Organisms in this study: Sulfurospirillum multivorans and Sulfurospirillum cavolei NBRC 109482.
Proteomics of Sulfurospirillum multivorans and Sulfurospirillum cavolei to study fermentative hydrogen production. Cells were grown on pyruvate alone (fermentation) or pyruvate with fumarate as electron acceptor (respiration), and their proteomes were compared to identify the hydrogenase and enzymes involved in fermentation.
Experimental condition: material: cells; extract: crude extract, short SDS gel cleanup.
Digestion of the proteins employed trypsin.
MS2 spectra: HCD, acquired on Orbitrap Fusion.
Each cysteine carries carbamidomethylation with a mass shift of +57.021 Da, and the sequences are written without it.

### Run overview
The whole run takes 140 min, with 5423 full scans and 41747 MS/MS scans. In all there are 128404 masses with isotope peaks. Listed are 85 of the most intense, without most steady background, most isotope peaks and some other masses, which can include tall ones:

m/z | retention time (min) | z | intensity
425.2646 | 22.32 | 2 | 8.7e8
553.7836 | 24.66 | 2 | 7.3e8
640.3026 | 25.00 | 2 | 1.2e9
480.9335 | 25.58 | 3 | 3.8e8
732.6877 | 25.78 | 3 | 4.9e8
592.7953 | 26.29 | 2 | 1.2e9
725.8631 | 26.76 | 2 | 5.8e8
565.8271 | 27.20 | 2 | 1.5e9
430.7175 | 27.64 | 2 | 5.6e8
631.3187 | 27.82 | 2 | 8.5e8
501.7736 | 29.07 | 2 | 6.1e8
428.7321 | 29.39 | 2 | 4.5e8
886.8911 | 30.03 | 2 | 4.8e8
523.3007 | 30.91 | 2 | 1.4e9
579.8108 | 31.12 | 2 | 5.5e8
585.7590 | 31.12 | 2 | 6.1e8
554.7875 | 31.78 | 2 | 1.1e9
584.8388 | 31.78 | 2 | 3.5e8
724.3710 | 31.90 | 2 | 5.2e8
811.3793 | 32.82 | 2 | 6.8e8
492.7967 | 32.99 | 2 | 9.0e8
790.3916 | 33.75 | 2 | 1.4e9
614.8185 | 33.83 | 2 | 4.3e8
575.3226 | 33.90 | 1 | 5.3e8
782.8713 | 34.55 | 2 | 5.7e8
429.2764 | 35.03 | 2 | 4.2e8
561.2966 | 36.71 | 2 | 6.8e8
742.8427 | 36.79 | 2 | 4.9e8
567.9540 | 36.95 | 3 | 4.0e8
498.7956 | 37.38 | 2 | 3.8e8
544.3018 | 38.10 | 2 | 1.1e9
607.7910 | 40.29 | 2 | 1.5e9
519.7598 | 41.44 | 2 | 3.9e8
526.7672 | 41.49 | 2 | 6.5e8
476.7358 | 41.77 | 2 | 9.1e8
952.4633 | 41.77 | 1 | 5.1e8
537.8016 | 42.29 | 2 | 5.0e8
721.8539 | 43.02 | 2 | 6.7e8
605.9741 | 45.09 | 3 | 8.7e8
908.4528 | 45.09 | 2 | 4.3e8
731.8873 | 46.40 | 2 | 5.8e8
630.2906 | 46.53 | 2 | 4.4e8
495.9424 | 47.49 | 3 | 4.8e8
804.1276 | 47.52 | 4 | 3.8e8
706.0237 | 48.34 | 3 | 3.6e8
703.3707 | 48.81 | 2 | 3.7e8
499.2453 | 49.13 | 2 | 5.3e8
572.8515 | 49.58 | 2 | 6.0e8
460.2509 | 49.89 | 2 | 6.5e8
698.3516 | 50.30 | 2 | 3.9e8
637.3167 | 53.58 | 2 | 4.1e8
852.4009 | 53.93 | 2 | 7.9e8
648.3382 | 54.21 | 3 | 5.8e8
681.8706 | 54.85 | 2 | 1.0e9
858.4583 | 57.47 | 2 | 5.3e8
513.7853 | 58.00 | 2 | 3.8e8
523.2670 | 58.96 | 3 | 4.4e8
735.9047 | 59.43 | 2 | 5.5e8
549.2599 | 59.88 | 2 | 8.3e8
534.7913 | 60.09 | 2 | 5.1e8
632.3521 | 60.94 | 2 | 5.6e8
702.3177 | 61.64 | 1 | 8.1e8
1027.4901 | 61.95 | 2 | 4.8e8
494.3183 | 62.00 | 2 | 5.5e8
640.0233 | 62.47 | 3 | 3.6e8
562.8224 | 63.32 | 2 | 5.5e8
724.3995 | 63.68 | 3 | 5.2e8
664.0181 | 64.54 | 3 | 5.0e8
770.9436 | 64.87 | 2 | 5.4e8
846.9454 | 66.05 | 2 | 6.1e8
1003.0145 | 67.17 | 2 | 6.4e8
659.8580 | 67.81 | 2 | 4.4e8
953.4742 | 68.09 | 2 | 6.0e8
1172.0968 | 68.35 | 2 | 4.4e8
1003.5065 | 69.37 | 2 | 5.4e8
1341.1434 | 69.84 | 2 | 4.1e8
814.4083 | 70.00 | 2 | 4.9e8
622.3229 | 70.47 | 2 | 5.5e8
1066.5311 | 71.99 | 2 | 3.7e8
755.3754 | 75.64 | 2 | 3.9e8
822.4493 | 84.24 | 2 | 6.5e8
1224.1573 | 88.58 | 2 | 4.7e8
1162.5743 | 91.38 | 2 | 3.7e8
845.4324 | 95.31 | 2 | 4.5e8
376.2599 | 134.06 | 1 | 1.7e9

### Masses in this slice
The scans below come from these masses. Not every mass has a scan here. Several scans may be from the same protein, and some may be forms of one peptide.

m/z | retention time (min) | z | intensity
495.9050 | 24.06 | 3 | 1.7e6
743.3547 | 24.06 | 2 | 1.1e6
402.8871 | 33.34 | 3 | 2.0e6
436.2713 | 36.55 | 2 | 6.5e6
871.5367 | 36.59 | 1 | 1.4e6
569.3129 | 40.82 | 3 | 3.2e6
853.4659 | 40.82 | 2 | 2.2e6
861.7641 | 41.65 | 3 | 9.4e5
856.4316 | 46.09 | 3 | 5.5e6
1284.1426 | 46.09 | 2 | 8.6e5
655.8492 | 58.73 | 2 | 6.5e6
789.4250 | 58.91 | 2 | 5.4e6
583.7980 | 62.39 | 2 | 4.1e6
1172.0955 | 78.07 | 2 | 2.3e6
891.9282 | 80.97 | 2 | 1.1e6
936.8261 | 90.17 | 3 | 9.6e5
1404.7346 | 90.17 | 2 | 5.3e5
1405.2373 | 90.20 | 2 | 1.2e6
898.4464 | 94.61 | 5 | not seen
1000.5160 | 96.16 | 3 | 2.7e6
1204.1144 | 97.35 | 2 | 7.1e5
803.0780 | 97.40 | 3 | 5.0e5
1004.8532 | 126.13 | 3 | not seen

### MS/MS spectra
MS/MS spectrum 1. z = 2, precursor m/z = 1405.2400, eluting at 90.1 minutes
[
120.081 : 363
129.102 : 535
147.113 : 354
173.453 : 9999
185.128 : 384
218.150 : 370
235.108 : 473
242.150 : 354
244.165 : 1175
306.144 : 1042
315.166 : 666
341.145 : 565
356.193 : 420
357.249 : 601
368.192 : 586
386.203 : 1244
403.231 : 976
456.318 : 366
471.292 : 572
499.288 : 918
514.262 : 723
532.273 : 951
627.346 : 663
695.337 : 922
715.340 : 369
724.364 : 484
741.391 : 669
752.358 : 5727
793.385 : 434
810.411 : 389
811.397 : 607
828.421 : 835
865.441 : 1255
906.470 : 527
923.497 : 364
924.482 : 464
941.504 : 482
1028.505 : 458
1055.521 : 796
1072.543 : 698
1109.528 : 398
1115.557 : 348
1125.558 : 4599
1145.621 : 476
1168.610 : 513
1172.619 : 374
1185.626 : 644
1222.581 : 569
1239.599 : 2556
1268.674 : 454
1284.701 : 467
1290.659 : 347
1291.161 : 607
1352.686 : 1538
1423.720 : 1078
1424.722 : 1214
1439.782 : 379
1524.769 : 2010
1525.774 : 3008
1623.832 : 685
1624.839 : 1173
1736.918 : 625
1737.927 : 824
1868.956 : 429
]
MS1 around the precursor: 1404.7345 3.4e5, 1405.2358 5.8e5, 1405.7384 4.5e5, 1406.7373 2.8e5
Possible sequences: {"IASNLQNSLMLVTALNPYIGYENAAK at M+1": "99%"}
Peaks accounted for:
mz,ion
147.113,y1
218.150,y2
403.231,y4
532.273,y5
695.337,y6
752.358,y7
865.441,y8
1028.505,y9
1125.558,y10
1239.599,y11
1352.686,y12
1423.720,y13
1524.769,y14
1623.832,y15
1736.918,y16
185.128,b2
386.203,b4
499.288,b5
627.346,b6
741.391,b7
828.421,b8
941.504,b9
1072.543,b10
1185.626,b11
1284.701,b12
129.102,y1-H2O
514.262,y5-H2O
1222.581,y11-NH3
368.192,b4-H2O
724.364,b7-NH3
810.411,b8-H2O
811.397,b8-NH3
923.497,b9-H2O
924.482,b9-NH3
1055.521,b10-NH3
1168.610,b11-NH3
244.165,a3
471.292,a5
242.150,int. LQ
315.166,int. SNL
356.193,int. NLQ
1424.722,y13 13C
1525.774,y14 13C
1624.839,y15 13C
1737.927,y16 13C

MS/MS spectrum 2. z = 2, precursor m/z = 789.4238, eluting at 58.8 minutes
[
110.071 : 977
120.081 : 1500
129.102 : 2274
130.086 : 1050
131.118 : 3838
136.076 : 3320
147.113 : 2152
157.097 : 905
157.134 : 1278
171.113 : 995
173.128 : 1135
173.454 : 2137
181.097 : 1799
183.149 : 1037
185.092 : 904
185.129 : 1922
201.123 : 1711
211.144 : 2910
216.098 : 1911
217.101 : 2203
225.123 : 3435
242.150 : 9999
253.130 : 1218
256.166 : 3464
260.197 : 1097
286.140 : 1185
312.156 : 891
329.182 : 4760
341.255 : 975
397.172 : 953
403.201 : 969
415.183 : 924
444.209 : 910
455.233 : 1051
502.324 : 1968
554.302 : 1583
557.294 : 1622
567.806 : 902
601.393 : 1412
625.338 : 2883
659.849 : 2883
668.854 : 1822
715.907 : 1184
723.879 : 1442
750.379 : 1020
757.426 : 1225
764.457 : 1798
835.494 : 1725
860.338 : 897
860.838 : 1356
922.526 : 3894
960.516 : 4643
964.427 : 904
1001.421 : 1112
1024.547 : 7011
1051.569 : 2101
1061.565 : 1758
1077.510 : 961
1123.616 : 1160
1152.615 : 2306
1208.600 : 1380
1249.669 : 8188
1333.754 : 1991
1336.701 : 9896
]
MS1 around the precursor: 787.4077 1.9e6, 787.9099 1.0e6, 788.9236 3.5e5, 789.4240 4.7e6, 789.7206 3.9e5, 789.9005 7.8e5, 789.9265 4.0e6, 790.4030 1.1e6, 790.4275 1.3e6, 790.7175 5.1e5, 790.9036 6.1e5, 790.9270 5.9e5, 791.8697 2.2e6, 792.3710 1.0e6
Possible sequences: {"IQSPTESAYVELLK": "99%"}
Peaks accounted for:
mz,ion
147.113,y1
260.197,y2
502.324,y4
601.393,y5
764.457,y6
835.494,y7
922.526,y8
1051.569,y9
1152.615,y10
1249.669,y11
625.338,y11(2+)
1336.701,y12
668.854,y12(2+)
242.150,b2
329.182,b3
129.102,y1-H2O
130.086,y1-NH3
567.806,y10-H2O(2+)
659.849,y12-H2O(2+)
723.879,y13-H2O(2+)
225.123,b2-NH3
312.156,b3-NH3
157.097,int. SP-CO
185.092,int. SP
216.098,int. QS
286.140,int. SPT
415.183,int. SPTE
136.076,immonium Y

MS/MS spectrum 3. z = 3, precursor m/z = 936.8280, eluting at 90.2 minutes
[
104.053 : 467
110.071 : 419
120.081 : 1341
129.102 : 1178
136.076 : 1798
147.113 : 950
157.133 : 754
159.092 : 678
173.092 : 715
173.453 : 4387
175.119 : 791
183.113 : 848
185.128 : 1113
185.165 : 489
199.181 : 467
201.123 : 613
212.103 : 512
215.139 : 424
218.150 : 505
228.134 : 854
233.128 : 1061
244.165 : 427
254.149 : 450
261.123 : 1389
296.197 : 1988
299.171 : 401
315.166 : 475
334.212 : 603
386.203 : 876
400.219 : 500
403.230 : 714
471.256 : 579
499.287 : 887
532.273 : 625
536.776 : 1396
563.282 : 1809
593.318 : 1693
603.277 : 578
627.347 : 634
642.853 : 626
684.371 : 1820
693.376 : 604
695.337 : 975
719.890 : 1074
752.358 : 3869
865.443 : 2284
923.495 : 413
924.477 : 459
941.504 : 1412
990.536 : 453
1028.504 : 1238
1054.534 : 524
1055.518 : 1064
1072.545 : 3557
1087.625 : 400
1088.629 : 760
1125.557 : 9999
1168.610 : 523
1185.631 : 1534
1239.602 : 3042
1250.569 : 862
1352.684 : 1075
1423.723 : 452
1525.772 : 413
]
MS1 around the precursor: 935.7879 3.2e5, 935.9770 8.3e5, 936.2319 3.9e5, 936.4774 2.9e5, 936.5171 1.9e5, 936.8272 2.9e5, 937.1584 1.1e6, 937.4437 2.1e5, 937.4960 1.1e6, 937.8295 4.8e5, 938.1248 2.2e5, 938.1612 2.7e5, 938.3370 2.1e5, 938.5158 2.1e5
Possible sequences: {"IASNLQNSLMLVTALNPYIGYENAAK": "99%"}
Peaks accounted for:
mz,ion
147.113,y1
218.150,y2
403.230,y4
532.273,y5
695.337,y6
752.358,y7
865.443,y8
1028.504,y9
1125.557,y10
563.282,y10(2+)
1239.602,y11
1352.684,y12
1423.723,y13
185.128,b2
386.203,b4
499.287,b5
627.347,b6
941.504,b9
1072.545,b10
1185.631,b11
129.102,y1-H2O
201.123,y2-NH3
254.149,b3-H2O
923.495,b9-H2O
924.477,b9-NH3
1054.534,b10-H2O
1055.518,b10-NH3
1168.610,b11-NH3
157.133,a2
244.165,a3
173.092,int. TA
212.103,int. NP
228.134,int. NL
233.128,int. PY-CO
261.123,int. PY
299.171,int. ALN
315.166,int. SNL
400.219,int. TALN
104.053,immonium M
136.076,immonium Y

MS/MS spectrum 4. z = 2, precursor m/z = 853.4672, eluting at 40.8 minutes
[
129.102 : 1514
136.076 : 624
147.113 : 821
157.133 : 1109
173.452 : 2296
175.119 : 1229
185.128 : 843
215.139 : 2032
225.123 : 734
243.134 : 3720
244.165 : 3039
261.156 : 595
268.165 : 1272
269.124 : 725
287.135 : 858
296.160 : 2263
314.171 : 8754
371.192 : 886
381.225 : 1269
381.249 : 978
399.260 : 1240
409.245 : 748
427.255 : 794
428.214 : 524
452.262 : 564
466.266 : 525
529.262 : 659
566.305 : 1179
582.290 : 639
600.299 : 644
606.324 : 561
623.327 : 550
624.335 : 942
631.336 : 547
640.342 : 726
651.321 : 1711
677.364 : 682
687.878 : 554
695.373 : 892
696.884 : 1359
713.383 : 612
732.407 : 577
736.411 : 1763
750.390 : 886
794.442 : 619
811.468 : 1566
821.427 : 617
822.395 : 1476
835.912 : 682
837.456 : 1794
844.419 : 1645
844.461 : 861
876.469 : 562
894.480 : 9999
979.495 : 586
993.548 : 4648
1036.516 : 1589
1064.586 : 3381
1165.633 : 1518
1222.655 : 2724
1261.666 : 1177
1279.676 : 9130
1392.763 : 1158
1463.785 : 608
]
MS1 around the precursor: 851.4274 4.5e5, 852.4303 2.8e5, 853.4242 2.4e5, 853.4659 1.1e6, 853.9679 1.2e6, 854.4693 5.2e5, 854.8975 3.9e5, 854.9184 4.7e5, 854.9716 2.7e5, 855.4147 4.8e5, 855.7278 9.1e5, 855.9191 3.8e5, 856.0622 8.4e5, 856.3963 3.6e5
Possible sequences: {"ELAIGGTAVGTGINAHPK": "99%"}
Peaks accounted for:
mz,ion
147.113,y1
244.165,y2
381.225,y3
452.262,y4
566.305,y5
736.411,y7
837.456,y8
894.480,y9
993.548,y10
1064.586,y11
1165.633,y12
1222.655,y13
1279.676,y14
640.342,y14(2+)
1392.763,y15
696.884,y15(2+)
1463.785,y16
732.407,y16(2+)
243.134,b2
314.171,b3
427.255,b4
713.383,b8
129.102,y1-H2O
876.469,y9-H2O
1261.666,y14-H2O
631.336,y14-H2O(2+)
687.878,y15-H2O(2+)
225.123,b2-H2O
296.160,b3-H2O
409.245,b4-H2O
466.266,b5-H2O
624.335,b7-H2O
695.373,b8-H2O
794.442,b9-H2O
215.139,a2
399.260,a4
844.461,precursor-H2O(2+)
157.133,int. LA-CO
185.128,int. LA
287.135,int. GGTA

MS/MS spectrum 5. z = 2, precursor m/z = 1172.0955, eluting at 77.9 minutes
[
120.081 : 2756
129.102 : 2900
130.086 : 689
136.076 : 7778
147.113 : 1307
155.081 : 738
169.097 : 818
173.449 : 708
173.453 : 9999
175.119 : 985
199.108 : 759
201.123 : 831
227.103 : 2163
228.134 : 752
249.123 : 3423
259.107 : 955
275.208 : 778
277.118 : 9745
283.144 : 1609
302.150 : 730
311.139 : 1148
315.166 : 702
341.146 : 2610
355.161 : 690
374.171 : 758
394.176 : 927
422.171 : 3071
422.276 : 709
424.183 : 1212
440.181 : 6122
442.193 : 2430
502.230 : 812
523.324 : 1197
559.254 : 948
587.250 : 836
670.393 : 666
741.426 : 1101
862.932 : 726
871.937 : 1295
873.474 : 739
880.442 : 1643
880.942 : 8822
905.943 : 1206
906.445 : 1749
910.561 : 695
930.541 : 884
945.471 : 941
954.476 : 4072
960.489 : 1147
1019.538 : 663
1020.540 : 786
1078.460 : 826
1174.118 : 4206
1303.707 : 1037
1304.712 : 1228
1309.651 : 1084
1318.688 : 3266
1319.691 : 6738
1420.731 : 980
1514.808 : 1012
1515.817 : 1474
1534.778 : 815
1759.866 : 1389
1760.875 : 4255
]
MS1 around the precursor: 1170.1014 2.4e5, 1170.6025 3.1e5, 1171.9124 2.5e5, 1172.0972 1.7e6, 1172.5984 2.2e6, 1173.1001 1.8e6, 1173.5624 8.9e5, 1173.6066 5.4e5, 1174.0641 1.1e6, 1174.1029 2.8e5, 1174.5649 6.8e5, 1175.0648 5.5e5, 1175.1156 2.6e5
Possible sequences: no reliable match

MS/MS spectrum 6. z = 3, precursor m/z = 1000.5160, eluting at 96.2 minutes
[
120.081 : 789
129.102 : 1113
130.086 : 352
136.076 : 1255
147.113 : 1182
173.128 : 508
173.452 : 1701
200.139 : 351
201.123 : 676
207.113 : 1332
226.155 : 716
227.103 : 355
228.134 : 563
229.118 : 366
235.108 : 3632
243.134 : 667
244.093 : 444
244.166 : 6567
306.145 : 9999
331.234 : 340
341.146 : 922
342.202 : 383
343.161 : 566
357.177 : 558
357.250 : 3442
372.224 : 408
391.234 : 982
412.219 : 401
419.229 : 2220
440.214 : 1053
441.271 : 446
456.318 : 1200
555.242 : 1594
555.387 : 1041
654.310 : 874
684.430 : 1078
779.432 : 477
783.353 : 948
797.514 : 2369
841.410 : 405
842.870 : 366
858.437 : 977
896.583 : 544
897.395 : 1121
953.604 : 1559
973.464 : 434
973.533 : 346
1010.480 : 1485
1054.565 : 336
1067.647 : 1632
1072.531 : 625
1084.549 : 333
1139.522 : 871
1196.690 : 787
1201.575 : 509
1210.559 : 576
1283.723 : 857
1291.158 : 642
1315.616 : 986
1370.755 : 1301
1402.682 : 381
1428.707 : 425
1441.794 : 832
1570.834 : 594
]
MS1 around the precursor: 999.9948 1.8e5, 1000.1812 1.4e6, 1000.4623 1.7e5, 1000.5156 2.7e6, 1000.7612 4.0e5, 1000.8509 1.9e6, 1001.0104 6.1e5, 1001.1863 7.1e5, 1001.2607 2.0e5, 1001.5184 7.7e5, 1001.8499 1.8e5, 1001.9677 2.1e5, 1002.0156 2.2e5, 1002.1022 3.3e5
Possible sequences: no reliable match

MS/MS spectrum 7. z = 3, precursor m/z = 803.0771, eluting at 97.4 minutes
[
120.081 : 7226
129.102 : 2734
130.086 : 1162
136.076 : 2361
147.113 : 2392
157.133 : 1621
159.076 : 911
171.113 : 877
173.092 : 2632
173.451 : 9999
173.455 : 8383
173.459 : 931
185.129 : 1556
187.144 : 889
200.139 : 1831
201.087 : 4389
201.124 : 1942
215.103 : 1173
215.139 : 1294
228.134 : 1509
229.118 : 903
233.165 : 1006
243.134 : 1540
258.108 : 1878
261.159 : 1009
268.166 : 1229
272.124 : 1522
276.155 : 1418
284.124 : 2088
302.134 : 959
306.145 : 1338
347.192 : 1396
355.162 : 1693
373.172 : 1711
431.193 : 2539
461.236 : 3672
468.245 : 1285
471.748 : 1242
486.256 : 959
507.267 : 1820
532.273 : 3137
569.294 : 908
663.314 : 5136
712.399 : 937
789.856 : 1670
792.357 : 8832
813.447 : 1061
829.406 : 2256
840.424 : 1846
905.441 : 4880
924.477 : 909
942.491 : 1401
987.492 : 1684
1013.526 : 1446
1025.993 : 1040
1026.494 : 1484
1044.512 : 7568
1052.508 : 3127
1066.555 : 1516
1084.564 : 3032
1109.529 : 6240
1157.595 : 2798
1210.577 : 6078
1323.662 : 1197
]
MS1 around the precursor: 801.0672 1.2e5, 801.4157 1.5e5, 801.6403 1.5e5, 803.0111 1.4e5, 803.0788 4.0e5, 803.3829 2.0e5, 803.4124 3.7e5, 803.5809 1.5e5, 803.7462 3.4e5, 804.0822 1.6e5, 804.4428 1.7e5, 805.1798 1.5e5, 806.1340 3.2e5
Possible sequences: {"AEATLTNQIAAITGFLEMANAEK": "99%"}
Peaks accounted for:
mz,ion
147.113,y1
276.155,y2
347.192,y3
461.236,y4
532.273,y5
663.314,y6
792.357,y7
905.441,y8
1052.508,y9
1109.529,y10
1210.577,y11
1323.662,y12
201.087,b2
272.124,b3
373.172,b4
486.256,b5
829.406,b8
942.491,b9
1013.526,b10
1084.564,b11
129.102,y1-H2O
130.086,y1-NH3
355.162,b4-H2O
468.245,b5-H2O
569.294,b6-H2O
924.477,b9-H2O
1066.555,b11-H2O
173.092,a2
157.133,int. IA-CO
159.076,int. TG
185.129,int. IA
187.144,int. TL-CO
215.139,int. TL
233.165,int. FL-CO
243.134,int. LE
261.159,int. FL
284.124,int. EAT-H2O
302.134,int. EAT
306.145,int. TGF
120.081,immonium F

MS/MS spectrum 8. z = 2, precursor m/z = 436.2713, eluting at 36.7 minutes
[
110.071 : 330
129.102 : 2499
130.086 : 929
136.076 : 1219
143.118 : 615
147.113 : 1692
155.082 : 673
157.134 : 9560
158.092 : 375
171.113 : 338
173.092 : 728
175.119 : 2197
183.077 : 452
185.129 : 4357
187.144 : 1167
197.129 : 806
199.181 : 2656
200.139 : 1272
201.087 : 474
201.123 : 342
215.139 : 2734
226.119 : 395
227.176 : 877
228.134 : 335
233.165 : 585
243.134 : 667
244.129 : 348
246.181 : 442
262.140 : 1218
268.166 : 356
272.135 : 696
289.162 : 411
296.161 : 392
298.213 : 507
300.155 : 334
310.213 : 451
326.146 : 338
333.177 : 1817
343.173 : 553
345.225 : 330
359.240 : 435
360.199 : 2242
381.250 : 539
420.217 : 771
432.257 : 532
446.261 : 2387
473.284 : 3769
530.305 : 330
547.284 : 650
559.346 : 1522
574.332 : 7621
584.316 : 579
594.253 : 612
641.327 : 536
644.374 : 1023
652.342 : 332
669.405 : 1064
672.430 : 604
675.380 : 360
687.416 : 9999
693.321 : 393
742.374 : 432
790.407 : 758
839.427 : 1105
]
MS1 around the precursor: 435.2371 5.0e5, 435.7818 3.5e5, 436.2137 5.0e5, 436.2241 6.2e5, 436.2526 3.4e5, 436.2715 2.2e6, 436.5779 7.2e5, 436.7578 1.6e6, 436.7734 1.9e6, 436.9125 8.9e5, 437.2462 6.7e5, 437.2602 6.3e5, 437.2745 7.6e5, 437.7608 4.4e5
Possible sequences: {"AILTLANR": "99%"}
Peaks accounted for:
mz,ion
175.119,y1
289.162,y2
360.199,y3
473.284,y4
574.332,y5
687.416,y6
185.129,b2
298.213,b3
158.092,y1-NH3
272.135,y2-NH3
343.173,y3-NH3
669.405,y6-H2O
381.250,b4-H2O
157.134,a2
187.144,int. LT-CO
197.129,int. LT-H2O
199.181,int. IL-CO
215.139,int. LT
227.176,int. IL
Another precursor seems to contribute: EALLLADK, 2+, precursor 436.76. Ions: y1 147.113, b2 201.087, y2 262.140, y3 333.177, y4 446.261, y5 559.346, y6 672.430

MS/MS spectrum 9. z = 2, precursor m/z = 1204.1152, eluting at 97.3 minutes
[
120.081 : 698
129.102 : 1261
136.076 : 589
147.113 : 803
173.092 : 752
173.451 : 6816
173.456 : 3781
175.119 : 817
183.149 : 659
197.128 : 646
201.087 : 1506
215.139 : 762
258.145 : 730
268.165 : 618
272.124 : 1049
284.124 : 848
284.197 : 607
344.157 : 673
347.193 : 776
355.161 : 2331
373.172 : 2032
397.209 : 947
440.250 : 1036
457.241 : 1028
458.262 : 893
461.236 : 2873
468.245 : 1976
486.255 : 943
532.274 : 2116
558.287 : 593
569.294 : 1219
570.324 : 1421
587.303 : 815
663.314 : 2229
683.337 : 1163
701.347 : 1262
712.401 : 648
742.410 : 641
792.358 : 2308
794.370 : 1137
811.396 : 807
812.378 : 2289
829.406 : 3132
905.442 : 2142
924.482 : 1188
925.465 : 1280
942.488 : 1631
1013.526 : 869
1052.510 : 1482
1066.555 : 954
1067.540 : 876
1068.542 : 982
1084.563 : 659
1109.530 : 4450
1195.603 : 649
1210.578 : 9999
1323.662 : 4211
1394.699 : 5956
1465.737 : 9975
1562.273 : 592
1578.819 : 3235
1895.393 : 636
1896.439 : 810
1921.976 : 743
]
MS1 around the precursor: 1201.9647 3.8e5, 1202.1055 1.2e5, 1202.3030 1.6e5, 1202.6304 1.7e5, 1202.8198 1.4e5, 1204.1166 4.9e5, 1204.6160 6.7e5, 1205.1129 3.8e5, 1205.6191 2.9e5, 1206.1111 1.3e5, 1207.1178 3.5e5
Same neutral mass as scan 7, at another charge and at about the same time. Recurring here: scan 7's y5, y6, y7, y8, y9, y10, y11 and y12.
Possible sequences: {"AEATLTNQIAAITGFLEMANAEK": "99%"}
Peaks accounted for:
mz,ion
147.113,y1
347.193,y3
461.236,y4
532.274,y5
663.314,y6
792.358,y7
905.442,y8
1052.510,y9
1109.530,y10
1210.578,y11
1323.662,y12
1394.699,y13
1465.737,y14
1578.819,y15
1921.976,y18
201.087,b2
272.124,b3
373.172,b4
486.255,b5
587.303,b6
701.347,b7
829.406,b8
942.488,b9
1013.526,b10
1084.563,b11
129.102,y1-H2O
258.145,y2-H2O
355.161,b4-H2O
468.245,b5-H2O
569.294,b6-H2O
683.337,b7-H2O
811.396,b8-H2O
812.378,b8-NH3
924.482,b9-H2O
925.465,b9-NH3
1066.555,b11-H2O
1067.540,b11-NH3
173.092,a2
458.262,a5
1195.603,precursor-NH3(2+)
197.128,int. TL-H2O
215.139,int. TL
344.157,int. TNQ
457.241,int. LTNQ
120.081,immonium F
1068.542,b11-NH3 13C

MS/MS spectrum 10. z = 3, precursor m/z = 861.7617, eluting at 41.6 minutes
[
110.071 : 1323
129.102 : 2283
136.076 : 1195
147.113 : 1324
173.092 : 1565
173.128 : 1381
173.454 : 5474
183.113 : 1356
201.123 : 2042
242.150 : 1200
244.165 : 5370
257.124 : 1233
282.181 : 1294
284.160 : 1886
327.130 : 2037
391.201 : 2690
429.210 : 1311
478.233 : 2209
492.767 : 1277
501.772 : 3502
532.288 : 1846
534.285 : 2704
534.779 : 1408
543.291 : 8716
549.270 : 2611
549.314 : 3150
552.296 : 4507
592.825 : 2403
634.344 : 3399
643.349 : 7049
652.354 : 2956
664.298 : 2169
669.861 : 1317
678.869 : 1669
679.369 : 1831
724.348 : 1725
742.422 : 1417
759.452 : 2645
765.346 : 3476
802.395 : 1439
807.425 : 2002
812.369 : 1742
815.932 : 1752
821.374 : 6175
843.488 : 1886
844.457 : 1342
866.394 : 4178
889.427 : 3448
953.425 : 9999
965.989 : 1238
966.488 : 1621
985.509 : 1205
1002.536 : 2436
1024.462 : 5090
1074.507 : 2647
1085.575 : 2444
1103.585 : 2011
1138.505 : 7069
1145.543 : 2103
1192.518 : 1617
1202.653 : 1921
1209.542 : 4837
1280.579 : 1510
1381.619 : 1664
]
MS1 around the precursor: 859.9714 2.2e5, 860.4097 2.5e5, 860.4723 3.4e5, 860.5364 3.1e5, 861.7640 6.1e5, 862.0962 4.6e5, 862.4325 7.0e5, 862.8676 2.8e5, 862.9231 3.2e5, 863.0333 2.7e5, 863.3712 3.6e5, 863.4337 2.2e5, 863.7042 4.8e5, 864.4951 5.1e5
Possible sequences: {"QIVHAPINETVTAANASTTDASM(ox)PK": "99%"}
Peaks accounted for:
mz,ion
147.113,y1
244.165,y2
391.201,y3
478.233,y4
549.270,y5
664.298,y6
765.346,y7
866.394,y8
953.425,y9
1024.462,y10
1138.505,y11
1209.542,y12
1280.579,y13
1381.619,y14
242.150,b2
549.314,b5
759.452,b7
1002.536,b9
501.772,b9(2+)
1103.585,b10
552.296,b10(2+)
1202.653,b11
652.354,b12(2+)
815.932,b16(2+)
129.102,y1-H2O
802.395,y8-CH4SO
889.427,y9-CH4SO
1074.507,y11-CH4SO
1145.543,y12-CH4SO
1192.518,y12-NH3
532.288,b5-NH3
742.422,b7-NH3
985.509,b9-NH3
492.767,b9-H2O(2+)
1085.575,b10-H2O
543.291,b10-H2O(2+)
592.825,b11-H2O(2+)
643.349,b12-H2O(2+)
678.869,b13-H2O(2+)
807.425,b16-NH3(2+)
173.092,int. TA
173.128,int. TV-CO
183.113,int. TV-H2O
201.123,int. TV
257.124,int. AAN
282.181,int. API
110.071,immonium H
679.369,b13-H2O(2+) 13C

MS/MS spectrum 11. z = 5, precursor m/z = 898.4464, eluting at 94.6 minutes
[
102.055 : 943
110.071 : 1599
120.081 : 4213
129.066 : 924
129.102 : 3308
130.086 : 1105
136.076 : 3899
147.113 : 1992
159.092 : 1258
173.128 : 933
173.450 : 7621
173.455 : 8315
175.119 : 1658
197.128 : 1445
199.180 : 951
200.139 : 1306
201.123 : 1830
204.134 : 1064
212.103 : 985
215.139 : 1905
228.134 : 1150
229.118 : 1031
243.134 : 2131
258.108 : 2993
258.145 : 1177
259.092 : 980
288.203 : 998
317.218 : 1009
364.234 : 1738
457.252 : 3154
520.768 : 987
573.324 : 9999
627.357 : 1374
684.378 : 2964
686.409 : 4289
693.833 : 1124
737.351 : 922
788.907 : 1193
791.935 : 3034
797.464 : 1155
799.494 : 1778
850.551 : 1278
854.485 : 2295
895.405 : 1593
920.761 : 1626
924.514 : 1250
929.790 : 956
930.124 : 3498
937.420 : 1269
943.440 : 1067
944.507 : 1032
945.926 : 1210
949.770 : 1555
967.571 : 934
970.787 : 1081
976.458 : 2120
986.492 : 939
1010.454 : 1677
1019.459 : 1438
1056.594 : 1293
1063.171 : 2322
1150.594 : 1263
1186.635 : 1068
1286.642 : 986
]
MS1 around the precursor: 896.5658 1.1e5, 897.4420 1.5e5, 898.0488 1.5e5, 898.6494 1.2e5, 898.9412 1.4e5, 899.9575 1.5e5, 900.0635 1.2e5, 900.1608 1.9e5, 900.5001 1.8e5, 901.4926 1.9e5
Possible sequences: {"LIHPNDHVNMSQSSNDTFPTAMHIASVIEIEEQLLPSLEK at M+3": "75%", "LIHPNDHVNMSQSSNDTFPTAMHIASVIEIEEQ(deam)LLPSLEK at M+2": "10%"}
The 1 Da shift has two readings: isotope or deamidation.
Peaks accounted for, assuming the first:
mz,ion
147.113,y1
573.324,y5
686.409,y6
799.494,y7
1056.594,y9
364.234,b3
520.768,b9(2+)
693.833,b12(2+)
737.351,b13(2+)
895.405,b16(2+)
945.926,b17(2+)
1019.459,b18(2+)
1063.171,b29(3+)
129.102,y1-H2O
130.086,y1-NH3
258.145,y2-H2O
937.420,b17-NH3(2+)
1010.454,b18-H2O(2+)
199.180,a2
102.055,immonium E
110.071,immonium H
120.081,immonium F

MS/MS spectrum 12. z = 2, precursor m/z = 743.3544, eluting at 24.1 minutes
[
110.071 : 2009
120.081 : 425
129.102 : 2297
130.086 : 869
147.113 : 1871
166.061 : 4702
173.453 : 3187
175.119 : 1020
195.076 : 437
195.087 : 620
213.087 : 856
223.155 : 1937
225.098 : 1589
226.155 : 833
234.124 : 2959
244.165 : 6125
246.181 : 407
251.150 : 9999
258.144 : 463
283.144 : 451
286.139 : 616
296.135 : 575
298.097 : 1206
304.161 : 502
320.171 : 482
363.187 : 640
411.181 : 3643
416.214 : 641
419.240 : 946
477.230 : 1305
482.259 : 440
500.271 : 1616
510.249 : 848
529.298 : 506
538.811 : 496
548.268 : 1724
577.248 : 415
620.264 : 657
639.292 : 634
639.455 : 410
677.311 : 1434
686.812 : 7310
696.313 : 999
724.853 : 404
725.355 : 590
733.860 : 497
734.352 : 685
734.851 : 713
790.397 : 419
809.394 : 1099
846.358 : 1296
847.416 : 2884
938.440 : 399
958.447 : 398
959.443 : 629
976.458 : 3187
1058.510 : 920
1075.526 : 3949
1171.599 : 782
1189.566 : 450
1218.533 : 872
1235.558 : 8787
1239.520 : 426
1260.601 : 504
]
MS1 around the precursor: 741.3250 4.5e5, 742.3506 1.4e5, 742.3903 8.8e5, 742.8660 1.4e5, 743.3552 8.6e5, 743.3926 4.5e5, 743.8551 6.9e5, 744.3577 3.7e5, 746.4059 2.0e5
Possible sequences: {"IHCVEGIEANSEK": "99%"}
Peaks accounted for:
mz,ion
147.113,y1
363.187,y3
477.230,y4
548.268,y5
677.311,y6
790.397,y7
847.416,y8
976.458,y9
1075.526,y10
1235.558,y11
686.812,y12(2+)
251.150,b2
411.181,b3
510.249,b4
639.292,b5
696.313,b6
809.394,b7
938.440,b8
129.102,y1-H2O
130.086,y1-NH3
258.144,y2-H2O
958.447,y9-H2O
1058.510,y10-NH3
1218.533,y11-NH3
223.155,a2
734.352,precursor-H2O(2+)
286.139,int. VEG
298.097,int. HC
110.071,immonium H
734.851,precursor-H2O(2+) 13C

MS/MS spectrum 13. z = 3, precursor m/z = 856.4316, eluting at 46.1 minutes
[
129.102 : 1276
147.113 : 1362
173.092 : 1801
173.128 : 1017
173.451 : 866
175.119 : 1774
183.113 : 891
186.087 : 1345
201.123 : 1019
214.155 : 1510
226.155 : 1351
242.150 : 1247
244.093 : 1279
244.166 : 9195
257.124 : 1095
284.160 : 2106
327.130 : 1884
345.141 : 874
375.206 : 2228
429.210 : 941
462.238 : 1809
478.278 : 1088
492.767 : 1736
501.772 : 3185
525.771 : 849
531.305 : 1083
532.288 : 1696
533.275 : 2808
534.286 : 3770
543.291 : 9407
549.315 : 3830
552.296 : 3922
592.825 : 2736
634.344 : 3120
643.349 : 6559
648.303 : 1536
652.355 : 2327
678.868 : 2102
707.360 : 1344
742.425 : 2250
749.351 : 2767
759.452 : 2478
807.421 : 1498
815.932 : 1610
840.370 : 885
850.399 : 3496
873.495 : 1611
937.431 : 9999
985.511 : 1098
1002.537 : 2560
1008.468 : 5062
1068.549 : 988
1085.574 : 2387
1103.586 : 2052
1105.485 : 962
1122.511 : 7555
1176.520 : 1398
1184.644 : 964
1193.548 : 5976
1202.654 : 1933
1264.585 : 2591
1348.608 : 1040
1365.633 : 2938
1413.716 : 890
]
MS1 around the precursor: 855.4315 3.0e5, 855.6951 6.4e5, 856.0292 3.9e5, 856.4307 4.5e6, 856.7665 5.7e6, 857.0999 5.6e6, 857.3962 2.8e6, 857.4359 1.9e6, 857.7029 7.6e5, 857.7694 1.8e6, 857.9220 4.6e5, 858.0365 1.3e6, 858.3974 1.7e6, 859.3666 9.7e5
Compared with scan 10, the neutral mass is about 15.99 Da lighter. The peaks in common include scan 10's b9(2+), b10, b10(2+), b11, b12(2+), b16(2+), y1 and y2. Shifted by that mass: scan 10's y3 to 375.206, y4 to 462.238, y5 to 533.275, y6 to 648.303, y7 to 749.351.
Possible sequences: {"QIVHAPINETVTAANASTTDASMPK": "99%"}
Peaks accounted for:
mz,ion
147.113,y1
244.166,y2
375.206,y3
462.238,y4
533.275,y5
648.303,y6
749.351,y7
850.399,y8
937.431,y9
1008.468,y10
1122.511,y11
1193.548,y12
1264.585,y13
1365.633,y14
242.150,b2
478.278,b4
549.315,b5
759.452,b7
873.495,b8
1002.537,b9
501.772,b9(2+)
1103.586,b10
552.296,b10(2+)
1202.654,b11
652.355,b12(2+)
815.932,b16(2+)
129.102,y1-H2O
226.155,y2-H2O
1105.485,y11-NH3
1176.520,y12-NH3
1348.608,y14-NH3
531.305,b5-H2O
532.288,b5-NH3
742.425,b7-NH3
985.511,b9-NH3
492.767,b9-H2O(2+)
1085.574,b10-H2O
543.291,b10-H2O(2+)
1184.644,b11-H2O
592.825,b11-H2O(2+)
643.349,b12-H2O(2+)
678.868,b13-H2O(2+)
807.421,b16-NH3(2+)
214.155,a2
173.092,int. TA
173.128,int. TV-CO
183.113,int. TV-H2O
186.087,int. AN
201.123,int. TV
244.093,int. NE
257.124,int. AAN
327.130,int. NET-H2O
345.141,int. NET

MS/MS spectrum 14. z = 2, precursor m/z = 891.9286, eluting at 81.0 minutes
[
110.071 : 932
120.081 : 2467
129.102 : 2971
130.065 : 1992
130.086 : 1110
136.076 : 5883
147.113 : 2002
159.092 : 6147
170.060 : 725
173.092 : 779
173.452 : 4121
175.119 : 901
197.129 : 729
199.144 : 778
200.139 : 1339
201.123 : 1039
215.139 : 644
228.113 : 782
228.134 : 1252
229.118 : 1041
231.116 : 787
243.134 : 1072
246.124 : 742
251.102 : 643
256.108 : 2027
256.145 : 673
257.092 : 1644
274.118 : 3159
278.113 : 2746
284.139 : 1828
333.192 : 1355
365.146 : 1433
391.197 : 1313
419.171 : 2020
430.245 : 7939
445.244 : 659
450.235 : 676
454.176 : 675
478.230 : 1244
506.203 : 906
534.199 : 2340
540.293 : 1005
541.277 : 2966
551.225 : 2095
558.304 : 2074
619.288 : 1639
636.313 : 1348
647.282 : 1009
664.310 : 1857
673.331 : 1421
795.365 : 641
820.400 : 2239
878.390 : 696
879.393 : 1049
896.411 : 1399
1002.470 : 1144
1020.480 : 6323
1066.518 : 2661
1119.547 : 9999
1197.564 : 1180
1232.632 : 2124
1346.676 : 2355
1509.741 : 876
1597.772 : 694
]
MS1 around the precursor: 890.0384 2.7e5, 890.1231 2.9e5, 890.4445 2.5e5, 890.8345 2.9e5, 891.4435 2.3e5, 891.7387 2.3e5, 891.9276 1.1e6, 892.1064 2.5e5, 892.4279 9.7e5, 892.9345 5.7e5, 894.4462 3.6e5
Possible sequences: {"WSYNIVEAFDQPWK": "99%"}
Peaks accounted for:
mz,ion
147.113,y1
333.192,y2
430.245,y3
558.304,y4
673.331,y5
820.400,y6
1020.480,y8
1119.547,y9
1232.632,y10
1346.676,y11
1509.741,y12
274.118,b2
551.225,b4
664.310,b5
129.102,y1-H2O
130.086,y1-NH3
540.293,y4-H2O
541.277,y4-NH3
1002.470,y8-H2O
256.108,b2-H2O
419.171,b3-H2O
534.199,b4-NH3
647.282,b5-NH3
246.124,a2
636.313,a5
200.139,int. NI-CO
201.123,int. VE-CO
228.134,int. NI
229.118,int. VE
251.102,int. SY
256.145,int. PW-CO
278.113,int. YN
284.139,int. PW
365.146,int. SYN
391.197,int. YNI
478.230,int. SYNI
120.081,immonium F
136.076,immonium Y
159.092,immonium W

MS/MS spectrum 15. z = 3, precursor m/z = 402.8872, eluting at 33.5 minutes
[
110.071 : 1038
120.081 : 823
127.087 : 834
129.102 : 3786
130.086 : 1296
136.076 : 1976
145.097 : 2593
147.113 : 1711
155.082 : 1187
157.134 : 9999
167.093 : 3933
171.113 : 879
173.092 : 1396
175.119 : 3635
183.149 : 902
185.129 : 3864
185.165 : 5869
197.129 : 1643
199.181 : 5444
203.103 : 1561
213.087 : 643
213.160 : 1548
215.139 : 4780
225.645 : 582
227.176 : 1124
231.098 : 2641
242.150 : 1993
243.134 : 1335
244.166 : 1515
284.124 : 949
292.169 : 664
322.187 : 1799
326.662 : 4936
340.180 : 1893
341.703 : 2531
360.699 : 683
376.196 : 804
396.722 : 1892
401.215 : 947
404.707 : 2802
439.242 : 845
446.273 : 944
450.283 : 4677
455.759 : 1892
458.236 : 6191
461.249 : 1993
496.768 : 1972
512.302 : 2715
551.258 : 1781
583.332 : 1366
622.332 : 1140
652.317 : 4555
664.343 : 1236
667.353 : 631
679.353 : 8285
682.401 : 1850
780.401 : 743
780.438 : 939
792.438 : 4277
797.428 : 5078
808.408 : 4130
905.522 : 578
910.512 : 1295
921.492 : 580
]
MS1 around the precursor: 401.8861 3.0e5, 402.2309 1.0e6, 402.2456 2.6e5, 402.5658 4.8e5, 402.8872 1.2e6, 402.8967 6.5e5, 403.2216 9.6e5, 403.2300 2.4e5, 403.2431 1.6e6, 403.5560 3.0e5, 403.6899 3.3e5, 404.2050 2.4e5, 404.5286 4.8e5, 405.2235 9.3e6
Possible sequences: {"ATEILGGDFRK": "99%"}
Peaks accounted for:
mz,ion
147.113,y1
450.283,y3
225.645,y3(2+)
622.332,y5
679.353,y6
340.180,y6(2+)
792.438,y7
396.722,y7(2+)
905.522,y8
173.092,b2
129.102,y1-H2O
130.086,y1-NH3
155.082,b2-H2O
284.124,b3-H2O
145.097,a2
120.081,immonium F

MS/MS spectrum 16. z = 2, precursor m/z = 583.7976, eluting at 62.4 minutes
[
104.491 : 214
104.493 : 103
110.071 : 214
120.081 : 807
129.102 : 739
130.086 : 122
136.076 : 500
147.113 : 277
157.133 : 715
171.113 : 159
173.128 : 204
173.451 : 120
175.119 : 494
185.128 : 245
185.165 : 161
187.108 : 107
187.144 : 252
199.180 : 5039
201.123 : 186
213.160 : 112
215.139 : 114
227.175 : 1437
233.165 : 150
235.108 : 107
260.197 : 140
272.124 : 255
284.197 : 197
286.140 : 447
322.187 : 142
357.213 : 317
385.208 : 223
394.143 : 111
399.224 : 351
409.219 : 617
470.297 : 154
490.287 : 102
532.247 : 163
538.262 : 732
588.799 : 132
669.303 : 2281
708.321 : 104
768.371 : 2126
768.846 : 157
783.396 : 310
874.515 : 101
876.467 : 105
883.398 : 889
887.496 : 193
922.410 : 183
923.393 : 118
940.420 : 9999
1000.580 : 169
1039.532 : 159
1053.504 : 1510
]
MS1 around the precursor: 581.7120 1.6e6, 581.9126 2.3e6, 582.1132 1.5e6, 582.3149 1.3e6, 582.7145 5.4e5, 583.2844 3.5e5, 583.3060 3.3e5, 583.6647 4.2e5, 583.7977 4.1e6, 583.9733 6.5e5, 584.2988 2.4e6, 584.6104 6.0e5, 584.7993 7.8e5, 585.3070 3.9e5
Possible sequences: {"LLGDVMESFR": "99%"}
Peaks accounted for:
mz,ion
175.119,y1
322.187,y2
409.219,y3
538.262,y4
669.303,y5
768.371,y6
883.398,y7
940.420,y8
1053.504,y9
227.175,b2
284.197,b3
399.224,b4
922.410,y8-H2O
923.393,y8-NH3
199.180,a2
171.113,int. LG
235.108,int. SF
272.124,int. GDV
286.140,int. LGD
385.208,int. LGDV
120.081,immonium F

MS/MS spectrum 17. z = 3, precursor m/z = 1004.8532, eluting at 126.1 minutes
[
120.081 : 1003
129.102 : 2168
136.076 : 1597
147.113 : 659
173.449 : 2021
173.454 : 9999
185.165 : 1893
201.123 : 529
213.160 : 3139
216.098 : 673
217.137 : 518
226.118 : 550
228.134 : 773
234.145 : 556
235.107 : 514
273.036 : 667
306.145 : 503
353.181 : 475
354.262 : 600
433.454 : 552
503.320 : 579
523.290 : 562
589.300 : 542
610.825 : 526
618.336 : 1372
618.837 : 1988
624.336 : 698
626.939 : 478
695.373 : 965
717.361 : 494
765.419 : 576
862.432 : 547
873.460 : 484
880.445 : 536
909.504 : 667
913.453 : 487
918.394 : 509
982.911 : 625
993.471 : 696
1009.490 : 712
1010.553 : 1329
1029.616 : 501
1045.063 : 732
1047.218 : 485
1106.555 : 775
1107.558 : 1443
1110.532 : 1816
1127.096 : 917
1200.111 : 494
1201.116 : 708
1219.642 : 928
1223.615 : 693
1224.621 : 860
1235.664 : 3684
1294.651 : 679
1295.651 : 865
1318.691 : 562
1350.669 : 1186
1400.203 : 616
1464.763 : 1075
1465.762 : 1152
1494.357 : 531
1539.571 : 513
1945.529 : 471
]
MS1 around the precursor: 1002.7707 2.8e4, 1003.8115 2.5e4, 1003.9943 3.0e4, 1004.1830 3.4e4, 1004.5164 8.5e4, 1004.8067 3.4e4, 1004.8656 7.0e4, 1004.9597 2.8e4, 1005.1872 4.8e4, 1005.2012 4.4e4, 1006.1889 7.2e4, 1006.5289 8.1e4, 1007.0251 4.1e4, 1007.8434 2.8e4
Possible sequences: no confident match
Seems to contain ions of: MIKESFEGALLLNTDLPQTTLAAGYVSK, 3+, precursor 1004.20. Ions: y1 147.113, y2 234.145, b5 589.300, y6 624.336, y7 695.373, y9 909.504, b9 993.471, y10 1010.553, b10 1106.555, b11 1219.642, y12 1235.664

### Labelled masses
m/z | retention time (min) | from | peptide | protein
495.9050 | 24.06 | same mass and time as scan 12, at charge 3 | IHCVEGIEANSEK | fumC
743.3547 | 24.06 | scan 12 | IHCVEGIEANSEK | fumC
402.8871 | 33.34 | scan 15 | ATEILGGDFRK | fumC
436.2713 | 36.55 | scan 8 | AILTLANR | HTH domain-containing protein (A0AA86AJ05)
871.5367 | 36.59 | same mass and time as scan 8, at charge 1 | AILTLANR | HTH domain-containing protein (A0AA86AJ05)
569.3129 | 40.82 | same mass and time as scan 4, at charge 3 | ELAIGGTAVGTGINAHPK | fumC
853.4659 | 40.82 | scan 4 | ELAIGGTAVGTGINAHPK | fumC
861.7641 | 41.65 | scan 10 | QIVHAPINETVTAANASTTDASM(ox)PK | HTH domain-containing protein (A0AA86AJ05)
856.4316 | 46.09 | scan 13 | QIVHAPINETVTAANASTTDASMPK | HTH domain-containing protein (A0AA86AJ05)
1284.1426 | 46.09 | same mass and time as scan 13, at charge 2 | QIVHAPINETVTAANASTTDASMPK | HTH domain-containing protein (A0AA86AJ05)
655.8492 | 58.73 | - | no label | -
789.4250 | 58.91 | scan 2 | IQSPTESAYVELLK | HTH domain-containing protein (A0AA86AJ05)
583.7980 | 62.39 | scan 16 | LLGDVMESFR | fumC
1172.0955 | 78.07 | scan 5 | no label | -
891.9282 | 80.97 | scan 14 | WSYNIVEAFDQPWK | Beta-monoglucosyldiacylglycerol synthase (A0AA86ANQ5)
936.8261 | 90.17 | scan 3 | IASNLQNSLMLVTALNPYIGYENAAK | fumC
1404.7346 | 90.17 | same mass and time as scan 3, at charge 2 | IASNLQNSLMLVTALNPYIGYENAAK | fumC
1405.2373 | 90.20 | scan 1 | IASNLQNSLMLVTALNPYIGYENAAK at M+1 | fumC
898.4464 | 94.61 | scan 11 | LIHPNDHVNMSQSSNDTFPTAMHIASVIEIEEQLLPSLEK at M+3 (uncertain) | fumC
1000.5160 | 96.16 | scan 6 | no label | -
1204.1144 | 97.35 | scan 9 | AEATLTNQIAAITGFLEMANAEK | Beta-monoglucosyldiacylglycerol synthase (A0AA86ANQ5)
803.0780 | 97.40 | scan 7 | AEATLTNQIAAITGFLEMANAEK | Beta-monoglucosyldiacylglycerol synthase (A0AA86ANQ5)
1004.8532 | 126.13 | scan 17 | no label | -

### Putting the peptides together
- Scans 1, 3, 4, 11, 12, 15 and 16: 6 peptides of Fumarate hydratase class II (fumC, A0AA86ALL2). These scans cover residues 113-123, 126-165, 223-240 and 374-422 of its 463 residues.
- Scans 2, 8, 10 and 13: 3 peptides of HTH domain-containing protein (SMUL_0142, A0AA86AJ05). These scans cover residues 57-70 and 118-150 of its 239 residues.
- Scans 7, 9 and 14: 2 peptides of Beta-monoglucosyldiacylglycerol synthase (SMUL_2393, A0AA86ANQ5). These scans cover residues 237-273 of its 844 residues.